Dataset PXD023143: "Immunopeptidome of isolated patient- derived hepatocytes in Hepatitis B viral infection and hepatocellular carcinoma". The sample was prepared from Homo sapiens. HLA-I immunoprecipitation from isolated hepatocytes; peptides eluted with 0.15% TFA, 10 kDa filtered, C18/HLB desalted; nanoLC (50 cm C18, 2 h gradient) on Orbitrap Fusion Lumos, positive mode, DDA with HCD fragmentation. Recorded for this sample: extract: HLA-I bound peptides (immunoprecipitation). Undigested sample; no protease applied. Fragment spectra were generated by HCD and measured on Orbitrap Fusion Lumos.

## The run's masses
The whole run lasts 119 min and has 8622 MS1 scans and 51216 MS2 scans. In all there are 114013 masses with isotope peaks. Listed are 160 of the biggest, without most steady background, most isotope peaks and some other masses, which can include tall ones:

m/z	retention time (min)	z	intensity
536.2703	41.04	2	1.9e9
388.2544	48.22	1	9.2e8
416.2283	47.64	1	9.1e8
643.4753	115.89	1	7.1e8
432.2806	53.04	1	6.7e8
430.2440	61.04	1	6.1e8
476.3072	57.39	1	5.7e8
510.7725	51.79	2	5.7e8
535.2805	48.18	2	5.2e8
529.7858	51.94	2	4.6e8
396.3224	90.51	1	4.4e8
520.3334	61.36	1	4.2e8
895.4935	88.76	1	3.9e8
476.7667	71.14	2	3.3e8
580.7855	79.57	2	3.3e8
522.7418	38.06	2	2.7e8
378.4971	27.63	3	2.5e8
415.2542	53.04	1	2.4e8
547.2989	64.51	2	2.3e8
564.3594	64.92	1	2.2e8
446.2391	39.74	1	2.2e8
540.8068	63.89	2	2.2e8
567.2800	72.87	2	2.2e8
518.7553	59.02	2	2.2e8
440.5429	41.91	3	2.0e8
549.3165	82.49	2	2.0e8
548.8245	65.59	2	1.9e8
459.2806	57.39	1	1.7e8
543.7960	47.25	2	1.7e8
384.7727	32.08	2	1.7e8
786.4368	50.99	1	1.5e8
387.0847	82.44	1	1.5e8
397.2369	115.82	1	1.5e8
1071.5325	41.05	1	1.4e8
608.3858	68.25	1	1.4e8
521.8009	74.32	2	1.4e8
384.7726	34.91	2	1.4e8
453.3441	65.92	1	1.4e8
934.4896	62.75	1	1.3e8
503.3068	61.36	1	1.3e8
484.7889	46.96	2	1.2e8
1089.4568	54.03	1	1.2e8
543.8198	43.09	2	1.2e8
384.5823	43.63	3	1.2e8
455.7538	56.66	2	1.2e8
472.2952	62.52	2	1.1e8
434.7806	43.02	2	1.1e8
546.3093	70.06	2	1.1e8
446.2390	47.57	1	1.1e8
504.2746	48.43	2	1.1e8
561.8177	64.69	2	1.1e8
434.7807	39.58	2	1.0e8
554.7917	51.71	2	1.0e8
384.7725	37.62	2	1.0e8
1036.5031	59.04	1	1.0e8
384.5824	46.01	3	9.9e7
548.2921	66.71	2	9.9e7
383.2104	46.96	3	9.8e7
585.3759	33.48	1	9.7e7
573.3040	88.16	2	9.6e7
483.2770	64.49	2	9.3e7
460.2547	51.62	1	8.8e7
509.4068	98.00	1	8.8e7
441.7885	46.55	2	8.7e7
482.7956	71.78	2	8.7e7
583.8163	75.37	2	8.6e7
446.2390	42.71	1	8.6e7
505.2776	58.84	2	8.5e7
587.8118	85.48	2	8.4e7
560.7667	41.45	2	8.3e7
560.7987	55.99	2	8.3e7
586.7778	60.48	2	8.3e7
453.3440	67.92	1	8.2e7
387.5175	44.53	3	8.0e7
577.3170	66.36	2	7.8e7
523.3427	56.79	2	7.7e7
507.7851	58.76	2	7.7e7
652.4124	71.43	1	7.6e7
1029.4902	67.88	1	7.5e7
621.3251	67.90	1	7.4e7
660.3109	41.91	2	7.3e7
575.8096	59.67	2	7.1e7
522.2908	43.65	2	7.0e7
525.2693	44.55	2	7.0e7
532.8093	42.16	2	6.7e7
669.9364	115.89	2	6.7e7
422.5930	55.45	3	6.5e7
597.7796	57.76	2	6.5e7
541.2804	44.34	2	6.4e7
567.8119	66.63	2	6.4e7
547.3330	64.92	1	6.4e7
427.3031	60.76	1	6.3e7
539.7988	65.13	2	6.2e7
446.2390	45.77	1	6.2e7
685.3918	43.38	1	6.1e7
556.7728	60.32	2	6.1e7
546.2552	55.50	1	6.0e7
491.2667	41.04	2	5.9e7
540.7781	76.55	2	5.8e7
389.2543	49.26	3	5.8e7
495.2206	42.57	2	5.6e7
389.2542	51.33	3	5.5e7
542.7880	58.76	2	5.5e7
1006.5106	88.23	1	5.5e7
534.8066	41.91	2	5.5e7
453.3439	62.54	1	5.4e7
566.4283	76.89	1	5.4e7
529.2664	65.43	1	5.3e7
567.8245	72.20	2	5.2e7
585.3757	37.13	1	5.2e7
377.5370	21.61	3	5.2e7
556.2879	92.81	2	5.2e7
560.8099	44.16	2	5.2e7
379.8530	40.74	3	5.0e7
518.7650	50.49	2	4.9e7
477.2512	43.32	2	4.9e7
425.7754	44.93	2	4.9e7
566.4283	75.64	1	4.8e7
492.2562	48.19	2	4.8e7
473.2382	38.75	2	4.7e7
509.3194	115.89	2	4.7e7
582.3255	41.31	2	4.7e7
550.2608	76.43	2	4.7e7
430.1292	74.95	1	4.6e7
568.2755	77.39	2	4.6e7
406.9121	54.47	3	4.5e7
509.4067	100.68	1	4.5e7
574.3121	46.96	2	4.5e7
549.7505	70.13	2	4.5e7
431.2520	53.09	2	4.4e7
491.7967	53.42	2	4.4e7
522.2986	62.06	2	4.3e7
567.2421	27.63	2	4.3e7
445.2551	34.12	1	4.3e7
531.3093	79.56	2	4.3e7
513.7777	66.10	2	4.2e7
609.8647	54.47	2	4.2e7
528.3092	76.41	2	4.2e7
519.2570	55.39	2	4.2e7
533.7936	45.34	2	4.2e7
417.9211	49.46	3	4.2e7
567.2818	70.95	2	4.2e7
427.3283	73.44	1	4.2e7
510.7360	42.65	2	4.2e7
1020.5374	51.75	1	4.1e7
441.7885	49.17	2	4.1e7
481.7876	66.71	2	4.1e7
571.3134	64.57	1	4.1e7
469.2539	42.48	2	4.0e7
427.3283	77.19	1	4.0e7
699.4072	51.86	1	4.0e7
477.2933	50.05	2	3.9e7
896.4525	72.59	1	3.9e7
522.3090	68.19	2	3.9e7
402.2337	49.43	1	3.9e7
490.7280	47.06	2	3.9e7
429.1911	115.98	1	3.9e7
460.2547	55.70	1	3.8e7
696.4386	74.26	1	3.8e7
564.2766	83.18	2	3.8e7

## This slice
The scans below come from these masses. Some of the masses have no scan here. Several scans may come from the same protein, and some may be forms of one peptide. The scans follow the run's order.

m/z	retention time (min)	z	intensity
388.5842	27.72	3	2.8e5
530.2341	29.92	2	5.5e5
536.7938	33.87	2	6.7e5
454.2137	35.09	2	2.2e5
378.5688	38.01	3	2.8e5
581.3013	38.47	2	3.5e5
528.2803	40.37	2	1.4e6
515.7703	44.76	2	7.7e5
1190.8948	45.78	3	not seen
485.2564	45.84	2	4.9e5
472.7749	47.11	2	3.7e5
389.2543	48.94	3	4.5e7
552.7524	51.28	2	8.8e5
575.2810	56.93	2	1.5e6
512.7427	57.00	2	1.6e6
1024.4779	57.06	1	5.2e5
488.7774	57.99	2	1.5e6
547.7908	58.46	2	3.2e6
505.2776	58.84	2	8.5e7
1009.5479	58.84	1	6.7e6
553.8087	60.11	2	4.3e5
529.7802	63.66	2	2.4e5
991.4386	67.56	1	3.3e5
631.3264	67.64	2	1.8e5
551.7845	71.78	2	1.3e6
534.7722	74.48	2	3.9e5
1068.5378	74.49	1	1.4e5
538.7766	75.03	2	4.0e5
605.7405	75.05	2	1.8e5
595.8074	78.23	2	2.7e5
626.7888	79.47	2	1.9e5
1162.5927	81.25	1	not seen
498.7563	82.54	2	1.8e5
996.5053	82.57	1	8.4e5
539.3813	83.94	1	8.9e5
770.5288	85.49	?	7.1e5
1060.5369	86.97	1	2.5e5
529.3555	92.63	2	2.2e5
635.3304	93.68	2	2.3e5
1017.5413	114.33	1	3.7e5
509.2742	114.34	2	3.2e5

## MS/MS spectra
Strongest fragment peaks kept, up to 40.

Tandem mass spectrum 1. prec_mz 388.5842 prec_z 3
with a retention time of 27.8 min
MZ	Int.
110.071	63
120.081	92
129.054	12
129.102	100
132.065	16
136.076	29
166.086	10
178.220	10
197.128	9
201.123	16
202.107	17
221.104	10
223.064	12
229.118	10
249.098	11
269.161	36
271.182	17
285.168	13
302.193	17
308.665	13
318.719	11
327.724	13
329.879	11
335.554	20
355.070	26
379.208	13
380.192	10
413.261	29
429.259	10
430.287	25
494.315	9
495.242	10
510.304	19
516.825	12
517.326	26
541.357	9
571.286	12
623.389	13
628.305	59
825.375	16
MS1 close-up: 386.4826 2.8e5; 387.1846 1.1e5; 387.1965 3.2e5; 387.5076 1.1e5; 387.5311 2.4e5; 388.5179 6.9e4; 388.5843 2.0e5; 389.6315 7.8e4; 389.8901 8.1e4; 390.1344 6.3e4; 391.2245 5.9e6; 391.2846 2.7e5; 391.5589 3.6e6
Fragment matches: y(2) = 269.161 | y(4) = 510.304 | y(5) = 623.389 | b(2) = 285.168 | b(3) = 413.261 | b(4) = 541.357 | b(4)++ = 271.182 | b(5)++ = 327.724 | b(8)++ = 516.825 | y(3)-H2O = 379.208 | y(3)-NH3 = 380.192 | b(5)-H2O++ = 318.719 | H immonium = 110.071
Assignment: RQKKLLQHL
Confidence: high, 99%

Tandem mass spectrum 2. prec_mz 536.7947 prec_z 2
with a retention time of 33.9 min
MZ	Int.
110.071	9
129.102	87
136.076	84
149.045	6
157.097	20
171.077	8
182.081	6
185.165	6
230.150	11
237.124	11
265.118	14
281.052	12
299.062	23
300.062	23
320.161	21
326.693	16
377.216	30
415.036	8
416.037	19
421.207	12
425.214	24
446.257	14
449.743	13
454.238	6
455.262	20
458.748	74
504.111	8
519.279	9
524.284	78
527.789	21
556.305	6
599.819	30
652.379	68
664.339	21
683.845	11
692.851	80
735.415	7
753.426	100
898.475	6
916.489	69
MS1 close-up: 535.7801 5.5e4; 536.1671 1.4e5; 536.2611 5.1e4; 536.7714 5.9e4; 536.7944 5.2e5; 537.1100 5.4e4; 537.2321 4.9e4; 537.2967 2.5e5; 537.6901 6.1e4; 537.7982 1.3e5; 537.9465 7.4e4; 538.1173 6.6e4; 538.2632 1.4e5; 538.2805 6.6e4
Fragment matches: y(1) = 182.081 | y(3) = 425.214 | y(4) = 524.284 | y(5) = 652.379 | y(5)++ = 326.693 | y(6) = 753.426 | y(6)++ = 377.216 | y(7) = 916.489 | y(7)++ = 458.748 | b(2) = 157.097 | b(3) = 320.161 | b(4) = 421.207 | b(8)++ = 446.257 | y(7)-H2O = 898.475 | y(7)-H2O++ = 449.743 | a(2) = 129.102 | precursor-H2O++ = 527.789 | internal-TK = 230.150 | internal-YT-CO = 237.124 | internal-YT = 265.118 | Y immonium = 136.076
Assignment: GVYTKVSRY
Confidence: high, 99%

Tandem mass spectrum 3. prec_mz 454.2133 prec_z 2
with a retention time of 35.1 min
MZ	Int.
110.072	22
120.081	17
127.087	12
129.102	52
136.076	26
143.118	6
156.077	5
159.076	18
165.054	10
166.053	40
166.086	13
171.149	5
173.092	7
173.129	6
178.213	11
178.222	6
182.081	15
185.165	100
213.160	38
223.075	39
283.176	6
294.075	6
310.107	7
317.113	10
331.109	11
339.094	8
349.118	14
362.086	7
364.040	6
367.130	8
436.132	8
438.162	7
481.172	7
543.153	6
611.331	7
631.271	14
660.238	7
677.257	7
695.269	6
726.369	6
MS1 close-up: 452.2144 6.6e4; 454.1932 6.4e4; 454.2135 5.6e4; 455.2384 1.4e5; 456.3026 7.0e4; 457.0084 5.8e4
Fragment matches: y(1) = 166.053 | y(2) = 223.075 | y(3) = 310.107 | y(4) = 367.130 | y(5) = 481.172 | y(7) = 695.269 | b(2) = 213.160 | y(2)-CH4SO = 159.076 | y(4)-H2O = 349.118 | y(7)-CH4SO = 631.271 | y(7)-H2O = 677.257 | a(2) = 185.165
Assignment: LVVDNGSGM[Oxidation]
Confidence: high, 99%

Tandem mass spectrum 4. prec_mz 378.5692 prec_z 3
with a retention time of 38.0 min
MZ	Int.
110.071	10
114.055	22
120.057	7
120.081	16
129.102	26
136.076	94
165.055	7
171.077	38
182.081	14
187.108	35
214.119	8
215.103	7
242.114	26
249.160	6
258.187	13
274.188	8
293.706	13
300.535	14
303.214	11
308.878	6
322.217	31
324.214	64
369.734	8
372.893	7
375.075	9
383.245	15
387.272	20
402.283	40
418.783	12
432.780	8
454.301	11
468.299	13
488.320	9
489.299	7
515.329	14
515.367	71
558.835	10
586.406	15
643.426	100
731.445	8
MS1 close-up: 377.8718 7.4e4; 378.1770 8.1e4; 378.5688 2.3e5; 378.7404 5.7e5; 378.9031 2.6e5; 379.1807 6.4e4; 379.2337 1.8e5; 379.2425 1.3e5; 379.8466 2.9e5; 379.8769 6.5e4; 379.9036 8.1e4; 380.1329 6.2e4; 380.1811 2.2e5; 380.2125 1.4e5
Fragment matches: y(1) = 182.081 | y(8)++ = 489.299 | b(6)-NH3++ = 383.245 | b(7)-NH3++ = 432.780 | b(8)-NH3++ = 468.299 | precursor-NH3+++ = 372.893 | Y immonium = 136.076
Assignment: RTVRLRVAY
Confidence: fairly high, 90%

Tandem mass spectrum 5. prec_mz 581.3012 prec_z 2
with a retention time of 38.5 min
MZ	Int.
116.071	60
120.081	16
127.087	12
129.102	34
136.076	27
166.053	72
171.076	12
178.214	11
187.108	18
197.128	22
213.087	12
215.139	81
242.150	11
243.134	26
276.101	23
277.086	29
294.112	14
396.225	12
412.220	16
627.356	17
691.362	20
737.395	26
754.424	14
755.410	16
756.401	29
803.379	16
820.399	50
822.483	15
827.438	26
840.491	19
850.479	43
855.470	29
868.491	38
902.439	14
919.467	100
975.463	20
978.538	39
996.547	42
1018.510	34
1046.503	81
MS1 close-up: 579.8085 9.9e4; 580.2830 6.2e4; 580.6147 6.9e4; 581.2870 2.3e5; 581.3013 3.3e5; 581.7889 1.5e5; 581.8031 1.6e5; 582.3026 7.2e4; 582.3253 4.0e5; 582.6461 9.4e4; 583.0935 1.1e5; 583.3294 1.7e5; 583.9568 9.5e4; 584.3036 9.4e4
Fragment matches: y(1) = 166.053 | y(2) = 294.112 | y(5) = 691.362 | y(6) = 820.399 | y(7) = 919.467 | b(2) = 243.134 | b(6) = 755.410 | b(7) = 868.491 | b(8) = 996.547 | y(2)-H2O = 276.101 | y(2)-NH3 = 277.086 | y(5)-CH4SO = 627.356 | y(6)-CH4SO = 756.401 | y(6)-NH3 = 803.379 | y(7)-CH4SO = 855.470 | y(7)-NH3 = 902.439 | b(6)-H2O = 737.395 | b(7)-H2O = 850.479 | b(8)-H2O = 978.538 | a(2) = 215.139 | a(7) = 840.491 | internal-QL = 242.150
Assignment: EIVERQLQM[Oxidation]
Confidence: high, 99%

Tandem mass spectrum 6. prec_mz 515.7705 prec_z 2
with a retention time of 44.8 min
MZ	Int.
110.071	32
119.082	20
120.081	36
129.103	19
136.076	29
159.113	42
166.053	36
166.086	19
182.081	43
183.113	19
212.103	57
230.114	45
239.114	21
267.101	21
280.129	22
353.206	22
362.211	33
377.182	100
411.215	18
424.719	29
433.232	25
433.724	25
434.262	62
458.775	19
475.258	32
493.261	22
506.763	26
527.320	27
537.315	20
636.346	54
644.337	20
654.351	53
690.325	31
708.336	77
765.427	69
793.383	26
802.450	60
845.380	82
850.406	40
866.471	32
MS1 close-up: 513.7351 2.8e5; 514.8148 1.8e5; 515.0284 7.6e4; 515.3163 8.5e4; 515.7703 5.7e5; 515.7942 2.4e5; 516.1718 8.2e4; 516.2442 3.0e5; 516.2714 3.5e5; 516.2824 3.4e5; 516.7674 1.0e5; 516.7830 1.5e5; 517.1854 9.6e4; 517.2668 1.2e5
Fragment matches: y(1) = 166.086 | y(2) = 280.129 | y(3) = 377.182 | b(2) = 239.114 | b(8)++ = 433.232 | b(6)-H2O = 636.346 | b(8)-NH3++ = 424.719 | precursor-H2O++ = 506.763 | H immonium = 110.071 | F immonium = 120.081
Assignment: HTKSSLPNF
Confidence: fairly high, 95%

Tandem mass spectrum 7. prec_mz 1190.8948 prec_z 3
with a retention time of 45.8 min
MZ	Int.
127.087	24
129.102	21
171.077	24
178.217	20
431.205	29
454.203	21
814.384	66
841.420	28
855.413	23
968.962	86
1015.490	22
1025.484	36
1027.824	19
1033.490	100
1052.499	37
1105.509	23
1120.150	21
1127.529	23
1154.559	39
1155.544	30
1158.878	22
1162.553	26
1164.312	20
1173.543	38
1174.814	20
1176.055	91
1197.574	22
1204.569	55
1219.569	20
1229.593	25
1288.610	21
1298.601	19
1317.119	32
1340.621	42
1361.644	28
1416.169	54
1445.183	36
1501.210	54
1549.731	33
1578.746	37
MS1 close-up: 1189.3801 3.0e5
Fragment matches: no assignments
Assignment: no peptide assigned

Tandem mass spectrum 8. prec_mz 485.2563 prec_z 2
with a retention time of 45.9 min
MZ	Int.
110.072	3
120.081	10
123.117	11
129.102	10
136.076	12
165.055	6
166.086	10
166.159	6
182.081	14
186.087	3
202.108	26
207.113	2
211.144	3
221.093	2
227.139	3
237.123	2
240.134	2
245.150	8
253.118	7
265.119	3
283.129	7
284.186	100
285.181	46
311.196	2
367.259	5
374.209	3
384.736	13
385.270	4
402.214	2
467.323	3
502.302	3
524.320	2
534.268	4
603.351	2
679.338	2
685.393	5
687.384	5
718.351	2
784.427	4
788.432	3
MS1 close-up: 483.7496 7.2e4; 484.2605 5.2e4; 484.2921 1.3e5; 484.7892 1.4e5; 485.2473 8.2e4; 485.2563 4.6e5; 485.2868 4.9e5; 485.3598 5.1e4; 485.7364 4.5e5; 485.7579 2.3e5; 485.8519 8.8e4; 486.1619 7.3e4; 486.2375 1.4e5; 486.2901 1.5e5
Fragment matches: y(1) = 182.081 | y(2) = 283.129 | y(6) = 784.427 | b(2) = 186.087 | b(5) = 524.320 | b(6) = 687.384 | b(7) = 788.432 | y(2)-H2O = 265.119 | Y immonium = 136.076
Assignment: GQKPLYTY
Confidence: fairly high, 90%

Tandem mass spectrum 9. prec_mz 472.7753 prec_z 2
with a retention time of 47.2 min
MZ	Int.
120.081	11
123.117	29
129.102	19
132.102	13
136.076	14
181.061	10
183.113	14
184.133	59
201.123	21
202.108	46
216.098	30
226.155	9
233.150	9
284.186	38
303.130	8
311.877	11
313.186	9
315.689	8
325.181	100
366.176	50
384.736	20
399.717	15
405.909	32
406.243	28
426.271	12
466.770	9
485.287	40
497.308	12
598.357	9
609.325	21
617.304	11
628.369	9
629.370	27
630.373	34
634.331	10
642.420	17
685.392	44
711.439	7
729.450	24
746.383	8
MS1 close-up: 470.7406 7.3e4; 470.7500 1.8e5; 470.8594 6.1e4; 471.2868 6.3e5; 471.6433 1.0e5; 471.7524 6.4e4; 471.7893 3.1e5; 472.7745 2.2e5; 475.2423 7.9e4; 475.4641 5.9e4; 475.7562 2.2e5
Fragment matches: y(1) = 132.102 | y(2) = 233.150 | y(6) = 642.420 | y(7) = 729.450 | b(2) = 216.098 | b(3) = 303.130 | y(7)-H2O = 711.439
Assignment: SQSPKIATL
Confidence: fairly high, 90%

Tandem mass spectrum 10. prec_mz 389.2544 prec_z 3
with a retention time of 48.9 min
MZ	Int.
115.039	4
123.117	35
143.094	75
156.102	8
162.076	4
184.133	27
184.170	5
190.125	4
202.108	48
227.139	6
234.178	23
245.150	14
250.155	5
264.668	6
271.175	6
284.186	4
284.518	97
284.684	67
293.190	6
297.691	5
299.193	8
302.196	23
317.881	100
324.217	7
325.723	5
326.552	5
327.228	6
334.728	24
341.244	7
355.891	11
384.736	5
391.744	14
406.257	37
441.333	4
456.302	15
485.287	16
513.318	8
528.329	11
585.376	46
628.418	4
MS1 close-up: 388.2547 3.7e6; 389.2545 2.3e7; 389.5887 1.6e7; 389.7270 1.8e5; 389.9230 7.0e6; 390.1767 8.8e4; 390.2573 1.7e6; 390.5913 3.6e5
Fragment matches: no assignments
Assignment: unassigned

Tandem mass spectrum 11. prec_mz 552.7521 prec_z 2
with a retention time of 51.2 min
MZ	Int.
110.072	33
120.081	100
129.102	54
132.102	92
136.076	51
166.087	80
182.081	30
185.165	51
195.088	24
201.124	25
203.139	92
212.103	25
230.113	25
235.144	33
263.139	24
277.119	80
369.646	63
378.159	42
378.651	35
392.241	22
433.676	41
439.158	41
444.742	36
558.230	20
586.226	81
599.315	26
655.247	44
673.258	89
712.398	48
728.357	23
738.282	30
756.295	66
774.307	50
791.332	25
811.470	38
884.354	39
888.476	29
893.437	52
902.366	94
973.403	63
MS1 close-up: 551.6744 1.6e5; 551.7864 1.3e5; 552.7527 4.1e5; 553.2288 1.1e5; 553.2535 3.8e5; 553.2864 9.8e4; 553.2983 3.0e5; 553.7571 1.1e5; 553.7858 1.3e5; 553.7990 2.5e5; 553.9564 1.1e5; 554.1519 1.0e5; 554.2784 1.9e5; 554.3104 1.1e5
Fragment matches: y(1) = 132.102 | y(2) = 203.139 | b(2) = 195.088 | b(4) = 439.158 | b(5) = 586.226 | b(6) = 673.258 | b(7) = 774.307 | b(8) = 902.366 | b(9) = 973.403 | b(6)-H2O = 655.247 | b(7)-H2O = 756.295 | b(7)-H2O++ = 378.651 | b(8)-H2O = 884.354 | a(5) = 558.230 | internal-TQ-H2O = 212.103 | internal-TQ = 230.113 | internal-EF = 277.119 | H immonium = 110.072 | F immonium = 120.081
Assignment: GHDEFSTQAL
Confidence: high, 99%

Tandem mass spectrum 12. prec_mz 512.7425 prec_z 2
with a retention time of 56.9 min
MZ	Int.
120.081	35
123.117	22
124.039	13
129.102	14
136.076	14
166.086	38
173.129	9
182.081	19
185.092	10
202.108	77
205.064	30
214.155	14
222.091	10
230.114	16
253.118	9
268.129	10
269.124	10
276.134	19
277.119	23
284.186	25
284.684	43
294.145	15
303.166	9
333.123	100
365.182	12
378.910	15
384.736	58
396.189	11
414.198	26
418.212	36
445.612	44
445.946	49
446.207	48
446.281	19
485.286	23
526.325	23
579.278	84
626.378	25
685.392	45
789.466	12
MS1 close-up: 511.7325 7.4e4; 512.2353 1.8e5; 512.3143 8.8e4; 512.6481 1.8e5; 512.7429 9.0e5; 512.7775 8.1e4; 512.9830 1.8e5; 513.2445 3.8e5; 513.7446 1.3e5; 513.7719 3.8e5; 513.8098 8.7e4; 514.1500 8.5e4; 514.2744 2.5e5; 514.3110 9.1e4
Fragment matches: y(1) = 166.086 | y(2) = 294.145 | y(5) = 579.278 | b(2) = 205.064 | b(3) = 333.123 | b(4) = 446.207 | y(2)-H2O = 276.134 | y(2)-NH3 = 277.119 | b(3)-CH4SO = 269.124 | a(4) = 418.212 | internal-PSTQ = 414.198 | F immonium = 120.081
Assignment: GM[Oxidation]QIPSTQF
Confidence: high, 99%

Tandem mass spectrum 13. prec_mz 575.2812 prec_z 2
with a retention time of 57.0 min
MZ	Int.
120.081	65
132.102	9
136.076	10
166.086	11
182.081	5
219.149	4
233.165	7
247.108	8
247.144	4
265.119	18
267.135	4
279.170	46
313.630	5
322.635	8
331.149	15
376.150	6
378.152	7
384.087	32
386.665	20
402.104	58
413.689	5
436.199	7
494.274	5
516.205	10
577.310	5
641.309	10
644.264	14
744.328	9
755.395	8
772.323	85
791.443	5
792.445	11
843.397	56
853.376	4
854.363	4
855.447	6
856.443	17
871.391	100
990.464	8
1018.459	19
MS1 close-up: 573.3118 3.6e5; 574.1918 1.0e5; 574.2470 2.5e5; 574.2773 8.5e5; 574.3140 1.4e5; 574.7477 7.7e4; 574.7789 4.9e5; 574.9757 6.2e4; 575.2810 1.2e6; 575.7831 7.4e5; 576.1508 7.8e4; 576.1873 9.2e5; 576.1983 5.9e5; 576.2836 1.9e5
Fragment matches: y(1) = 132.102 | y(2) = 279.170 | b(4) = 516.205 | b(5) = 644.264 | b(5)++ = 322.635 | b(6) = 772.323 | b(6)++ = 386.665 | b(7) = 871.391 | b(7)++ = 436.199 | b(8) = 1018.459 | b(5)-H2O++ = 313.630 | b(6)-NH3++ = 378.152 | b(7)-H2O = 853.376 | b(7)-NH3 = 854.363 | a(6) = 744.328 | a(7) = 843.397 | a(8) = 990.464 | internal-VF-CO = 219.149 | internal-VF = 247.144 | F immonium = 120.081
Assignment: ERDDQQVFI
Confidence: high, 99%

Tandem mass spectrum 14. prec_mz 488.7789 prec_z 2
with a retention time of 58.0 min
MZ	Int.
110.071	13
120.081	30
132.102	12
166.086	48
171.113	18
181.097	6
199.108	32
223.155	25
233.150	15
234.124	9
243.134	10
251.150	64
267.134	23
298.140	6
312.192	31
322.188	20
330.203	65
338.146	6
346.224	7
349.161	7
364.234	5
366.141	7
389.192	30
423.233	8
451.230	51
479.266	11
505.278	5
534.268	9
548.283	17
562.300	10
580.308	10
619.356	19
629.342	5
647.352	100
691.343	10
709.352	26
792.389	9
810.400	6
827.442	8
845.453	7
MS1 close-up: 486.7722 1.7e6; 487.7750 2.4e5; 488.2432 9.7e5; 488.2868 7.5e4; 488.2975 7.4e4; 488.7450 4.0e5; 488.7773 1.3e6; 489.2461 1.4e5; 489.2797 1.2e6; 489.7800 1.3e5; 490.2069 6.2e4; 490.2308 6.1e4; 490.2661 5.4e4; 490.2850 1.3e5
Fragment matches: y(1) = 132.102 | y(2) = 233.150 | y(3) = 330.203 | b(2) = 251.150 | b(3) = 322.188 | b(4) = 451.230 | b(5) = 548.283 | b(6) = 647.352 | b(8) = 845.453 | b(8)++ = 423.233 | y(3)-H2O = 312.192 | b(6)-H2O = 629.342 | b(8)-H2O = 827.442 | a(2) = 223.155 | a(6) = 619.356 | internal-PT-CO = 171.113 | internal-PT-H2O = 181.097 | internal-PT = 199.108 | internal-AEP = 298.140 | internal-HAE = 338.146 | H immonium = 110.071
Assignment: LHAEPVPTL
Confidence: high, 99%

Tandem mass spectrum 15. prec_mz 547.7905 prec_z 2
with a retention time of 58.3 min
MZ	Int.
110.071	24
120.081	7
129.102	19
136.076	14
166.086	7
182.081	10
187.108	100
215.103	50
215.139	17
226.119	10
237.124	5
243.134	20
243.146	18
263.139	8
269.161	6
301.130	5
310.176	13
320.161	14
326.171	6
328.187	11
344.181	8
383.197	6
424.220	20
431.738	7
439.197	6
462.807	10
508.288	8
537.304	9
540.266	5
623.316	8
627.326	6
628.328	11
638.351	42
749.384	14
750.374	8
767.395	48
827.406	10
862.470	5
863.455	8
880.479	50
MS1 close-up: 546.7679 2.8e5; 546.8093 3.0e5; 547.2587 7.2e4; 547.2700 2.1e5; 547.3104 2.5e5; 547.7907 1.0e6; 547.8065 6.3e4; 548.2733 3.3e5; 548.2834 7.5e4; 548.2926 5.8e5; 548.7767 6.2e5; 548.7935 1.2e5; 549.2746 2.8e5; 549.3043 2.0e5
Fragment matches: y(1) = 182.081 | y(2) = 310.176 | y(3) = 424.220 | y(4) = 537.304 | y(5) = 638.351 | y(6) = 767.395 | y(7) = 880.479 | b(2) = 215.103 | b(3) = 328.187 | y(6)-H2O = 749.384 | y(6)-NH3 = 750.374 | y(7)-H2O = 862.470 | y(7)-NH3 = 863.455 | y(7)-H2O++ = 431.738 | b(5)-H2O = 540.266 | a(2) = 187.108 | internal-TI = 215.139 | internal-IE = 243.134 | internal-NK = 243.146 | internal-IET-H2O = 326.171 | internal-IET = 344.181 | Y immonium = 136.076
Assignment: DVIETINKY
Confidence: high, 99%

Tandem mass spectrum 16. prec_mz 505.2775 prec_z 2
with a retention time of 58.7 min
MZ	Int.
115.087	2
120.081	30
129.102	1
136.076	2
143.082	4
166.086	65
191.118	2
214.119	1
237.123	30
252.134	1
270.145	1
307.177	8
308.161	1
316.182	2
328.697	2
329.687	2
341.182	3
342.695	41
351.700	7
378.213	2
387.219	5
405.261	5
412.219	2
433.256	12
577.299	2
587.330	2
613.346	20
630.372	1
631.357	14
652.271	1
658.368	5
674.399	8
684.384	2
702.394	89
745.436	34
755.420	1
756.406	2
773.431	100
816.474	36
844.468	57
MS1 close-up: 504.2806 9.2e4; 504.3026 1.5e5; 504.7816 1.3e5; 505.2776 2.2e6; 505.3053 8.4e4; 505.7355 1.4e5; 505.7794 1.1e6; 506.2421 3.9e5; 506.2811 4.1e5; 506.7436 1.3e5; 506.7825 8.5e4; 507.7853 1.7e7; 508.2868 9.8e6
Fragment matches: y(1) = 166.086 | y(2) = 237.123 | y(3) = 308.161 | y(6) = 577.299 | b(3) = 433.256 | b(5) = 631.357 | b(5)++ = 316.182 | b(6) = 702.394 | b(6)++ = 351.700 | b(7) = 773.431 | b(7)++ = 387.219 | b(8) = 844.468 | b(5)-H2O = 613.346 | b(5)-H2O++ = 307.177 | b(6)-H2O = 684.384 | b(6)-H2O++ = 342.695 | b(7)-H2O = 755.420 | b(7)-NH3 = 756.406 | b(7)-H2O++ = 378.213 | a(3) = 405.261 | a(6) = 674.399 | a(7) = 745.436 | a(8) = 816.474 | internal-AA-CO = 115.087 | internal-AA = 143.082 | internal-AAA = 214.119 | internal-PTA-H2O = 252.134 | internal-PTA = 270.145 | internal-PTAA = 341.182 | internal-PTAAA = 412.219 | F immonium = 120.081 | Y immonium = 136.076
Assignment: RYIPTAAAF
Confidence: high, 99%

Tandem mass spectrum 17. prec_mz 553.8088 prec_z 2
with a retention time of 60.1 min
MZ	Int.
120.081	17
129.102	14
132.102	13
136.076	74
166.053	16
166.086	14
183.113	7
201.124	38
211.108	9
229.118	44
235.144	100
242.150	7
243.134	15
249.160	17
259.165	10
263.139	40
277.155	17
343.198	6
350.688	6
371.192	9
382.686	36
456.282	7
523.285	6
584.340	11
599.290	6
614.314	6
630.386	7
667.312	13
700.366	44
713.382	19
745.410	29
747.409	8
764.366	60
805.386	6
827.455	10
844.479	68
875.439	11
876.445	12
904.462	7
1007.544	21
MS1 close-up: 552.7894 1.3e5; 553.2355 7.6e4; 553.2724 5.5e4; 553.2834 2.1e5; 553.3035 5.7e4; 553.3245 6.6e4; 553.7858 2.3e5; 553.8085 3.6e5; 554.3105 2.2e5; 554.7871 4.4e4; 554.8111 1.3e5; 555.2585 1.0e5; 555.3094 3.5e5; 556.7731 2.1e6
Fragment matches: y(1) = 132.102 | y(5) = 630.386 | y(6) = 745.410 | y(7) = 844.479 | y(8) = 1007.544 | b(2) = 263.139 | y(2)-H2O = 243.134 | y(3)-H2O = 371.192 | y(7)-NH3 = 827.455 | a(2) = 235.144 | internal-LQ = 242.150 | internal-VDK = 343.198 | internal-VDKL = 456.282 | Y immonium = 136.076
Assignment: VYVDKLQEL
Confidence: high, 99%

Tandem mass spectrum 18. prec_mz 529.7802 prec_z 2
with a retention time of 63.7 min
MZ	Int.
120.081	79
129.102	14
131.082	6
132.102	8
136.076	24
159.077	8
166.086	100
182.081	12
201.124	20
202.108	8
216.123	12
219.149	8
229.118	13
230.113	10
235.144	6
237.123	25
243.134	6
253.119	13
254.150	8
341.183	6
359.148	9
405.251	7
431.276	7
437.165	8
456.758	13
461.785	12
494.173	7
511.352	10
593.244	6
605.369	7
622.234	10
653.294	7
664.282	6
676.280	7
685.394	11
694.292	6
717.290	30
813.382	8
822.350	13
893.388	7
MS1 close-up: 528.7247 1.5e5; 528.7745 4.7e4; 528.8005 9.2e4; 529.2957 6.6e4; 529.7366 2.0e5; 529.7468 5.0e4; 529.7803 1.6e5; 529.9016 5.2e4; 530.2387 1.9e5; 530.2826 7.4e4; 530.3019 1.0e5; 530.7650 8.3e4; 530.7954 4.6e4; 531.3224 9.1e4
Fragment matches: y(1) = 166.086 | y(2) = 253.119 | b(3) = 405.251 | b(5) = 605.369 | y(4)-NH3 = 437.165 | internal-LS = 201.124 | F immonium = 120.081 | Y immonium = 136.076
Assignment: KYLSLSNSF
Confidence: high, 99%

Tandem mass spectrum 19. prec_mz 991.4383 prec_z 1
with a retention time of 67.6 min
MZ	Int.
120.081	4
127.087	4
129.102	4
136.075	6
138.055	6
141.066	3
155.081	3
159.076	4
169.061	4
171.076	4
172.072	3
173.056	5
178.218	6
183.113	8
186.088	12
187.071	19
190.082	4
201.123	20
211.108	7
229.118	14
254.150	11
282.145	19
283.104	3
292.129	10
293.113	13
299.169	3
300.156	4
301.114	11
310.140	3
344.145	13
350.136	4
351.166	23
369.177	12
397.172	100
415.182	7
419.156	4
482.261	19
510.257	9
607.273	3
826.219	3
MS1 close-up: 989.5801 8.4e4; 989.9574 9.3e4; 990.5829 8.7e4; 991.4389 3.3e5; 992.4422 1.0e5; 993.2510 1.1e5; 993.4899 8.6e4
Fragment matches: y(2) = 310.140 | b(2) = 211.108 | b(3) = 282.145 | b(4) = 397.172 | b(5) = 510.257 | y(2)-H2O = 292.129 | b(6)-H2O = 607.273 | a(2) = 183.113 | a(3) = 254.150 | a(4) = 369.177 | a(5) = 482.261 | internal-AD-CO = 159.076 | internal-DG = 173.056 | internal-GQ = 186.088 | internal-AD = 187.071 | internal-DI-CO = 201.123 | internal-DI = 229.118 | internal-ADI = 300.156 | internal-DGQ = 301.114 | internal-DID = 344.145 | internal-ADID = 415.182 | Y immonium = 136.075
Assignment: [Gln->pyro-Glu]-QVADIDGQY
Confidence: high, 99%

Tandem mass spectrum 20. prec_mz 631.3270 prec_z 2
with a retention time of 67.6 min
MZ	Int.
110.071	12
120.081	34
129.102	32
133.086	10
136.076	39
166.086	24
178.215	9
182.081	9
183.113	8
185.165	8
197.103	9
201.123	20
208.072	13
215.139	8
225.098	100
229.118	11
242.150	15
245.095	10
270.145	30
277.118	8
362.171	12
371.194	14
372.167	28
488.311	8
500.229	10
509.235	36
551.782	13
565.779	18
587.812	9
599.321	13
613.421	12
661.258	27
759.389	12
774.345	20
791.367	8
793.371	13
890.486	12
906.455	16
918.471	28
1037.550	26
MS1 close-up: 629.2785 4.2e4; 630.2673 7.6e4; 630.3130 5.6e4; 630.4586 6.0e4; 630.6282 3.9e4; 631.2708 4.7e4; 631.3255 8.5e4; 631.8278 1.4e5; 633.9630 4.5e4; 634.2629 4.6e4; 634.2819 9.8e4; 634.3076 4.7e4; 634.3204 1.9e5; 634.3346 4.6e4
Fragment matches: y(4) = 488.311 | y(8) = 890.486 | y(9) = 1037.550 | y(10)++ = 587.812 | b(2) = 225.098 | b(3) = 372.167 | b(6) = 661.258 | b(7) = 774.345 | b(9)++ = 509.235 | b(10)++ = 565.779 | b(9)-H2O++ = 500.229 | a(2) = 197.103 | internal-DL-CO = 201.123 | internal-DL = 229.118 | H immonium = 110.071 | F immonium = 120.081
Assignment: SHFSSDLKDLL
Confidence: high, 99%

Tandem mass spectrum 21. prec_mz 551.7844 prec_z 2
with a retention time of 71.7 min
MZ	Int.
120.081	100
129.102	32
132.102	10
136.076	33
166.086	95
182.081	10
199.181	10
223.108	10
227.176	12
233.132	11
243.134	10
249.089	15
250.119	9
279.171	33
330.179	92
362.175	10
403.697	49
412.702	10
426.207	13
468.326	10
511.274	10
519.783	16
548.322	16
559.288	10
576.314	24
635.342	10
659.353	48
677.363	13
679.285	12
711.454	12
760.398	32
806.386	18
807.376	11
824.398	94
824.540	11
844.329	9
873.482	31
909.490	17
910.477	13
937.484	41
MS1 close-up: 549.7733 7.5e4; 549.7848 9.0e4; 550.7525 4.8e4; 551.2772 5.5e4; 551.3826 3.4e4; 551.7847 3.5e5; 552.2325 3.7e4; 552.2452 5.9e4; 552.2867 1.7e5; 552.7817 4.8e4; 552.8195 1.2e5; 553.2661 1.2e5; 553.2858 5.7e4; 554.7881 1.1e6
Fragment matches: y(1) = 166.086 | y(2) = 279.171 | y(3) = 426.207 | b(5) = 576.314 | b(6) = 677.363 | b(7) = 824.398 | b(7)++ = 412.702 | b(8) = 937.484 | b(5)-NH3 = 559.288 | b(6)-H2O = 659.353 | b(6)-H2O++ = 330.179 | b(7)-CH4SO = 760.398 | b(7)-H2O = 806.386 | b(7)-NH3 = 807.376 | b(7)-H2O++ = 403.697 | b(8)-CH4SO = 873.482 | a(5) = 548.322 | a(8) = 909.490 | precursor-CH4SO++ = 519.783 | internal-TM[Oxidation] = 249.089 | internal-TM[Oxidation]L = 362.175 | F immonium = 120.081
Assignment: KFSNVTM[Oxidation]LF
Confidence: high, 99%

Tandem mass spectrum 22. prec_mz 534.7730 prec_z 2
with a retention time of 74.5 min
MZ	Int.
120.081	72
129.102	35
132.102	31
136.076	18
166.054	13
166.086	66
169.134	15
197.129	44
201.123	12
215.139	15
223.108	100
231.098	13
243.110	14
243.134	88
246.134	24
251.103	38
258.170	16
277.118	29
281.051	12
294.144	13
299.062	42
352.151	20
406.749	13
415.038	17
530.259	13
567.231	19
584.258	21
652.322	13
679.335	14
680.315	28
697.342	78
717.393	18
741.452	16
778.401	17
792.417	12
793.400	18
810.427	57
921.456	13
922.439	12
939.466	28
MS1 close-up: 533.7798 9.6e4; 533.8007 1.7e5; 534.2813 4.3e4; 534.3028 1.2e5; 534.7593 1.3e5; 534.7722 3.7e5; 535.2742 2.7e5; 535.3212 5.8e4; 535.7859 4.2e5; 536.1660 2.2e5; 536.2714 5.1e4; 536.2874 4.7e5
Fragment matches: y(1) = 166.086 | y(2) = 294.144 | y(6) = 717.393 | b(2) = 251.103 | b(3) = 352.151 | y(2)-NH3 = 277.118 | b(5)-H2O = 530.259 | a(2) = 223.108 | F immonium = 120.081 | Y immonium = 136.076
Assignment: SYTPVLNQF
Confidence: high, 99%

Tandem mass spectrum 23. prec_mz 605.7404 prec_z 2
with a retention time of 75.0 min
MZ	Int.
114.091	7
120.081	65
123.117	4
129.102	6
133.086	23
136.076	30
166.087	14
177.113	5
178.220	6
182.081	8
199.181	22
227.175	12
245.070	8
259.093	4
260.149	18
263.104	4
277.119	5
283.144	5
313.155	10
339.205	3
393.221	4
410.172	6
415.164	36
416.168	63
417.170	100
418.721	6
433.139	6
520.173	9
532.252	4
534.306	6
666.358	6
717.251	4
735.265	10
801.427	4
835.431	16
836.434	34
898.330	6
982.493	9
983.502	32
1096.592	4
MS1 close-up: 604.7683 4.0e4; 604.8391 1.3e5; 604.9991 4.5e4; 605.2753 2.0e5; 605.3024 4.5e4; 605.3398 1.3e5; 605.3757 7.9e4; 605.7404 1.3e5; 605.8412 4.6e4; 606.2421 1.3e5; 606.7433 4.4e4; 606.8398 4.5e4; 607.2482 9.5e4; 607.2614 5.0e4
Fragment matches: y(1) = 166.087 | y(2) = 313.155 | b(4) = 520.173 | b(6) = 735.265 | b(7) = 898.330 | b(6)-H2O = 717.251 | F immonium = 120.081 | Y immonium = 136.076
Assignment: M[Oxidation]QDESQYFF
Confidence: high, 99%

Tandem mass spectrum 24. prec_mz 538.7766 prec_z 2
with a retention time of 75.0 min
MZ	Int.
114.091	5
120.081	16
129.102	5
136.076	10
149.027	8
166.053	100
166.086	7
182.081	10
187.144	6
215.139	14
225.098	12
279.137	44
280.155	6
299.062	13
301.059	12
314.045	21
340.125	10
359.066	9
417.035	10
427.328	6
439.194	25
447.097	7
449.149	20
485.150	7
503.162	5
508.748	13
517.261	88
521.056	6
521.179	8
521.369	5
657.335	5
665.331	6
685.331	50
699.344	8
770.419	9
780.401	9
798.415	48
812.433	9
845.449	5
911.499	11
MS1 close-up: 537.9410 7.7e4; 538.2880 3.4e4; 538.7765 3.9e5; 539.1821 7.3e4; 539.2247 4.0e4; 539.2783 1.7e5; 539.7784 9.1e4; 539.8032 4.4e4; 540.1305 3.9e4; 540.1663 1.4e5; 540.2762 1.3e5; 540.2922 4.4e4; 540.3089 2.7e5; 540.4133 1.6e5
Fragment matches: y(1) = 166.053 | y(2) = 279.137 | b(2) = 225.098 | b(3) = 340.125 | b(4) = 439.194 | b(6) = 685.331 | b(7) = 798.415 | b(8) = 911.499 | y(2)-CH4SO = 215.139 | b(7)-H2O = 780.401 | a(6) = 657.335 | a(7) = 770.419 | F immonium = 120.081
Assignment: SHDVVFLLM[Oxidation]
Confidence: high, 99%

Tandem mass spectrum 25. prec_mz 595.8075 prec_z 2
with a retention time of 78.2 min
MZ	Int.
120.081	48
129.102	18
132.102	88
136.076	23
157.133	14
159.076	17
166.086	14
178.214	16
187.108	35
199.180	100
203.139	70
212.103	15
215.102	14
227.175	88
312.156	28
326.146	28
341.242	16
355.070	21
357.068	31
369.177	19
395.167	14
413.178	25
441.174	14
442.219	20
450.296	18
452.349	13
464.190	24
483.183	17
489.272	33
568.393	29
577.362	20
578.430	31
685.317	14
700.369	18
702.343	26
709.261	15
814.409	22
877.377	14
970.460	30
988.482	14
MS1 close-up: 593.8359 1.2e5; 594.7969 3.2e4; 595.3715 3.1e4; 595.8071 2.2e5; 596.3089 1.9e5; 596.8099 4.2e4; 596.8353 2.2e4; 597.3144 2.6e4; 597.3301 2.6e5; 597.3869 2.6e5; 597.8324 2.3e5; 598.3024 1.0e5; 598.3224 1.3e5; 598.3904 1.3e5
Fragment matches: y(1) = 132.102 | y(2) = 203.139 | y(7) = 702.343 | b(2) = 227.175 | b(4) = 489.272 | b(6) = 700.369 | b(7) = 814.409 | b(9) = 988.482 | y(7)-NH3 = 685.317 | b(9)-H2O = 970.460 | a(2) = 199.180 | internal-SA = 159.076 | internal-PN = 212.103 | internal-PNN = 326.146 | internal-PNNS = 413.178 | internal-DPNN = 441.174 | F immonium = 120.081
Assignment: ILFDPNNSSAL
Confidence: high, 99%

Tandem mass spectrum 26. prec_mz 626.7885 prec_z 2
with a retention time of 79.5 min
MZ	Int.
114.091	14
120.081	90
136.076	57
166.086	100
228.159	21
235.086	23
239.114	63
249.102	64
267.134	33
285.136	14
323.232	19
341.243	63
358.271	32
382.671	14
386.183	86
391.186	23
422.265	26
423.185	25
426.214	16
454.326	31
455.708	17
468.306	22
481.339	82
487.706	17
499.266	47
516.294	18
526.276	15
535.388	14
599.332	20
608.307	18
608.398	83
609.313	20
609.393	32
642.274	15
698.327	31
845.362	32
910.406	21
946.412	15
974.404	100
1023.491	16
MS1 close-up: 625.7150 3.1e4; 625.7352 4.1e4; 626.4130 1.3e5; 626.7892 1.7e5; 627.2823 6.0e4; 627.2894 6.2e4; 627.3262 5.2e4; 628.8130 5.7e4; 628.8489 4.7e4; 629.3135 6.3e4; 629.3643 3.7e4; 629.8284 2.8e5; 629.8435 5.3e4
Fragment matches: y(1) = 166.086 | b(6) = 698.327 | b(7) = 845.362 | b(7)++ = 423.185 | b(8) = 974.404 | b(8)++ = 487.706 | b(8)-CH4SO = 910.406 | b(9)-CH4SO = 1023.491 | a(8) = 946.412 | F immonium = 120.081
Assignment: GQFHDLM[Oxidation]ELF
Confidence: fairly high, 90%

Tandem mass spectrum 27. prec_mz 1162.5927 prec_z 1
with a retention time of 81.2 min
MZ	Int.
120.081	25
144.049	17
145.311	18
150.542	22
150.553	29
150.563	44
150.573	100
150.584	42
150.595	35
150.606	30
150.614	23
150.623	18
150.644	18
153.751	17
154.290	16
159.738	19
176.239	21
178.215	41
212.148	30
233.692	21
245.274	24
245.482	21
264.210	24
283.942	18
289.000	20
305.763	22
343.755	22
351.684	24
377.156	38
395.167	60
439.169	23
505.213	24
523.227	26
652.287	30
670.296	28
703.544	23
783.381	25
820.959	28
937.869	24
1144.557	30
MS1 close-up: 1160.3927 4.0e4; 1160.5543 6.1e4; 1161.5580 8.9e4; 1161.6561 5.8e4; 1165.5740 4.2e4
Fragment matches: b(3) = 395.167 | b(4) = 523.227 | b(5) = 670.296 | b(6) = 783.381 | b(4)-H2O = 505.213 | b(5)-H2O = 652.287 | precursor-H2O = 1144.557 | F immonium = 120.081
Assignment: EHQQFITFL
Confidence: fairly high, 95%

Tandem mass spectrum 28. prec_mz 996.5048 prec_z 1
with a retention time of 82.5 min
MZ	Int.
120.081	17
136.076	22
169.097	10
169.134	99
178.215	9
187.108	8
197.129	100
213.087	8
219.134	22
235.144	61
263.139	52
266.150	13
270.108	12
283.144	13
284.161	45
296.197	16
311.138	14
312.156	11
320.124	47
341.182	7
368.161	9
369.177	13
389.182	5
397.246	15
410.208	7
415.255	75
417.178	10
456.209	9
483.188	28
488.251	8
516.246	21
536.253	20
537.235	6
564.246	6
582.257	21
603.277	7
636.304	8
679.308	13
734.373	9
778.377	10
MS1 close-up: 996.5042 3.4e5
Fragment matches: y(2) = 219.134 | y(4) = 415.255 | y(7) = 734.373 | b(2) = 263.139 | b(3) = 410.208 | b(5) = 582.257 | b(6) = 679.308 | b(7) = 778.377 | y(4)-H2O = 397.246 | b(5)-H2O = 564.246 | a(2) = 235.144 | internal-PVS-H2O = 266.150 | internal-GDP = 270.108 | internal-PVS = 284.161 | internal-DPV = 312.156 | internal-FGD = 320.124 | internal-YFG = 368.161 | internal-GDPV = 369.177 | internal-FGDP = 417.178 | internal-YFGD = 483.188 | F immonium = 120.081 | Y immonium = 136.076
Assignment: VYFGDPVSL
Confidence: high, 99%

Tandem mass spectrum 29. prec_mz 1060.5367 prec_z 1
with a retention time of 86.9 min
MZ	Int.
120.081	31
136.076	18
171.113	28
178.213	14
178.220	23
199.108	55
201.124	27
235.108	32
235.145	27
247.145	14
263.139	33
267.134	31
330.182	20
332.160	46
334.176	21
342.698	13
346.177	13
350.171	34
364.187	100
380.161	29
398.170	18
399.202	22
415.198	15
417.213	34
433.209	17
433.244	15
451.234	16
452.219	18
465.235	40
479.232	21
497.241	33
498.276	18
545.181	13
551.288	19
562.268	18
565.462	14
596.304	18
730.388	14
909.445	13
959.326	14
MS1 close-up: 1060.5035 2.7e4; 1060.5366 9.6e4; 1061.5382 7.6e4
Fragment matches: y(2) = 267.134 | y(3) = 364.187 | y(4) = 465.235 | b(2) = 263.139 | b(3) = 350.171 | b(4) = 497.241 | b(5) = 596.304 | y(3)-H2O = 346.177 | b(4)-H2O = 479.232 | a(2) = 235.145 | internal-SFV = 334.176 | internal-YSF-H2O = 380.161 | internal-YSF = 398.170 | F immonium = 120.081 | Y immonium = 136.076
Assignment: VYSFVTPTF
Confidence: high, 99%

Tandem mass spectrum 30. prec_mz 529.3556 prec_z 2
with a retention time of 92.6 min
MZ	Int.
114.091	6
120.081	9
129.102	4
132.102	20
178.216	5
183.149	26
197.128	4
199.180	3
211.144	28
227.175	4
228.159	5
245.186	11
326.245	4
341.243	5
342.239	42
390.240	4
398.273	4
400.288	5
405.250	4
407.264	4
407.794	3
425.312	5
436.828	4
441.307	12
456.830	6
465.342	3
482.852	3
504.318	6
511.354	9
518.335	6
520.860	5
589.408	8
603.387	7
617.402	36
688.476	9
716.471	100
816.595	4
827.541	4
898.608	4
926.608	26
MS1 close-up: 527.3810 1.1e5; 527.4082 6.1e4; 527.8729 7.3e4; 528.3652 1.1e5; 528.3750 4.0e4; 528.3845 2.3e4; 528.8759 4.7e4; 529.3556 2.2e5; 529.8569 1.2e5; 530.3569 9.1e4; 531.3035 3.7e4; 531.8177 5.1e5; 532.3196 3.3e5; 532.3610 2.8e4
Fragment matches: y(1) = 132.102 | y(2) = 245.186 | y(3) = 342.239 | y(4) = 441.307 | b(3) = 405.250 | b(4) = 518.335 | b(5) = 617.402 | b(6) = 716.471 | b(7)++ = 407.264 | b(8) = 926.608 | y(1)-H2O = 114.091 | y(2)-H2O = 227.175 | a(5) = 589.408 | a(6) = 688.476 | a(8) = 898.608 | internal-PL-CO = 183.149 | internal-VP = 197.128 | internal-PL = 211.144 | internal-ILV = 326.245 | internal-YIL = 390.240 | internal-ILVV = 425.312
Assignment: KYILVVPLI
Confidence: high, 99%

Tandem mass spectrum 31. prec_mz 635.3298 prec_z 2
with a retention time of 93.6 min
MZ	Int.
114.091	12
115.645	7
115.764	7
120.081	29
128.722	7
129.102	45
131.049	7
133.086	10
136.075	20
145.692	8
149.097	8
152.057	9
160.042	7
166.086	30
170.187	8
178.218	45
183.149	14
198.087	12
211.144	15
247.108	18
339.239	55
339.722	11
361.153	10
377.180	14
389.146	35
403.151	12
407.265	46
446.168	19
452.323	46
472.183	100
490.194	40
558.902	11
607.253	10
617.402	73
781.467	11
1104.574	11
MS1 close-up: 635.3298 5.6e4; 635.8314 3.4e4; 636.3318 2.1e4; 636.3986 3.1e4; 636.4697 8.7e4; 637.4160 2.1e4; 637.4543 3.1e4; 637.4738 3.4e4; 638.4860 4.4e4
Fragment matches: y(1) = 166.086 | y(3) = 407.265 | y(5) = 617.402 | b(3) = 389.146 | b(4) = 490.194 | b(9) = 1104.574 | b(4)-H2O = 472.183 | a(2) = 247.108 | a(3) = 361.153 | internal-PI-CO = 183.149 | internal-PI = 211.144 | internal-PIK = 339.239 | internal-PIKL = 452.323 | F immonium = 120.081 | Y immonium = 136.075
Assignment: [Gln->pyro-Glu]-QYNTYPIKLF
Confidence: high, 99%

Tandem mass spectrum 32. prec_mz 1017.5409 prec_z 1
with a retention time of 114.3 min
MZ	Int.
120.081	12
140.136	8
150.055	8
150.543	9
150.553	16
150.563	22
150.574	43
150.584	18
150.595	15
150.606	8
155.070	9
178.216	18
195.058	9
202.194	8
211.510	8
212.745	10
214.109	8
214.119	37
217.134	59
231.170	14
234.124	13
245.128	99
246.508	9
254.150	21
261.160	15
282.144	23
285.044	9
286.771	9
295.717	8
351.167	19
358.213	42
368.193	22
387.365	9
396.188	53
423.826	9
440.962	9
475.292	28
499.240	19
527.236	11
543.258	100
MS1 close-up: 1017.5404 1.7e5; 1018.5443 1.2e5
Fragment matches: y(2) = 231.170 | y(4) = 475.292 | b(3) = 282.144 | b(4) = 396.188 | b(5) = 543.258 | a(3) = 254.150 | a(4) = 368.193 | internal-PFL = 358.213 | F immonium = 120.081
Assignment: [Gln->pyro-Glu]-QAVNFPFLV
Confidence: fairly high, 95%

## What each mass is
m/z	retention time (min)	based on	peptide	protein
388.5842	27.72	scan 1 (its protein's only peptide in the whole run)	RQKKLLQHL	CASP10 (rests on one peptide)
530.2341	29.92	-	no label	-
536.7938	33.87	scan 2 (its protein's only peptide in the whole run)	GVYTKVSRY	PROC (rests on one peptide)
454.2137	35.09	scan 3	LVVDNGSGM[Oxidation]	ACTB (or a close relative)
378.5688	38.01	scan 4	RTVRLRVAY	SIGLEC10 (or a close relative)
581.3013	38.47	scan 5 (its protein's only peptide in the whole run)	EIVERQLQM[Oxidation]	TWF1 (rests on one peptide)
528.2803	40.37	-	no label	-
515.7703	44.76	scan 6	HTKSSLPNF	SNX6
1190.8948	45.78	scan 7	no label	-
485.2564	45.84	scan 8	GQKPLYTY	GCKR
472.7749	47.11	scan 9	SQSPKIATL	GCKR
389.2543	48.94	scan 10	no label	-
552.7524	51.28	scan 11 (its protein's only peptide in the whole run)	GHDEFSTQAL	SPTBN2 (rests on one peptide)
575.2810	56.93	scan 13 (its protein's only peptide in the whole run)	ERDDQQVFI	KCTD3 (or a close relative) (rests on one peptide)
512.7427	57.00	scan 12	GM[Oxidation]QIPSTQF	CTNNB1
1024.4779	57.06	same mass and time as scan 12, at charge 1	GM[Oxidation]QIPSTQF	CTNNB1
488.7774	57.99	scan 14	LHAEPVPTL	SIGLEC1
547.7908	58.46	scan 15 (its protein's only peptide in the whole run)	DVIETINKY	PLCH2 (rests on one peptide)
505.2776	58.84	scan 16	RYIPTAAAF	SEC61A1 (or a close relative)
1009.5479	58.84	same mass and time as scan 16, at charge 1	RYIPTAAAF	SEC61A1 (or a close relative)
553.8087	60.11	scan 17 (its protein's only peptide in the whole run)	VYVDKLQEL	HSPA4L (rests on one peptide)
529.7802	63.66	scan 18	KYLSLSNSF	TLR3
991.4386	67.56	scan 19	[Gln->pyro-Glu]-QVADIDGQY	CTNNB1
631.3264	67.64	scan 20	SHFSSDLKDLL	PRKACA (or a close relative)
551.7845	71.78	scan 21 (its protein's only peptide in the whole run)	KFSNVTM[Oxidation]LF	GUCY1A1 (rests on one peptide)
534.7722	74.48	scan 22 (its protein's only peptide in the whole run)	SYTPVLNQF	UNC13B (rests on one peptide)
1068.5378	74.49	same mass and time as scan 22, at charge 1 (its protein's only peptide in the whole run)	SYTPVLNQF	UNC13B (rests on one peptide)
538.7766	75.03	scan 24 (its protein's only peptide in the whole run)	SHDVVFLLM[Oxidation]	ATG7 (rests on one peptide)
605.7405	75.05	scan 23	M[Oxidation]QDESQYFF	SIGLEC10
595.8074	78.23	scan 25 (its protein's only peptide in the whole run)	ILFDPNNSSAL	UGT2B7 (rests on one peptide)
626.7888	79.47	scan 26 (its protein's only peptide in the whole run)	GQFHDLM[Oxidation]ELF	PPP2CA (or a close relative) (rests on one peptide)
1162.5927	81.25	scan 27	EHQQFITFL	GPAM
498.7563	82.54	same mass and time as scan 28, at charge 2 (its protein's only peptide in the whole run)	VYFGDPVSL	GNPAT (rests on one peptide)
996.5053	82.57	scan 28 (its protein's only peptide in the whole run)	VYFGDPVSL	GNPAT (rests on one peptide)
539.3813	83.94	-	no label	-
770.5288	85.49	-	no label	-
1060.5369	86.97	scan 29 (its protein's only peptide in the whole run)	VYSFVTPTF	PLXNA3 (rests on one peptide)
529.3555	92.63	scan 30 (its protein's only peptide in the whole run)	KYILVVPLI	SMG6 (rests on one peptide)
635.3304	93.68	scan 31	[Gln->pyro-Glu]-QYNTYPIKLF	SEC61A1
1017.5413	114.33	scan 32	[Gln->pyro-Glu]-QAVNFPFLV	PRKACA (or a close relative)
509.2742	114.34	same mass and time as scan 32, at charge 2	[Gln->pyro-Glu]-QAVNFPFLV	PRKACA (or a close relative)

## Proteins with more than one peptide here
- Scans 4 and 23: 2 peptides of Sialic acid-binding Ig-like lectin 10 (SIGLEC10, Q96LC7). These scans cover residues 110-118 and 228-236 of its 697 residues. 1 of the peptides could also come from a close relative.
- Scans 8 and 9: 2 peptides of Glucokinase regulatory protein (GCKR, Q14397). These scans cover residues 129-136 and 308-316 of its 625 residues.
- Scans 12 and 19: 2 peptides of Catenin beta-1 (CTNNB1, P35222). These scans cover residues 78-86 and 106-114 of its 781 residues.
- Scans 16 and 31: 2 peptides of Protein transport protein Sec61 subunit alpha isoform 1 (SEC61A1, P61619). These scans cover residues 275-284 and 415-423 of its 476 residues. 1 of the peptides could also come from a close relative.
- Scans 20 and 32: 2 peptides of cAMP-dependent protein kinase catalytic subunit alpha (PRKACA, P17612). These scans cover residues 97-105 and 260-270 of its 351 residues. Each could also come from a close relative.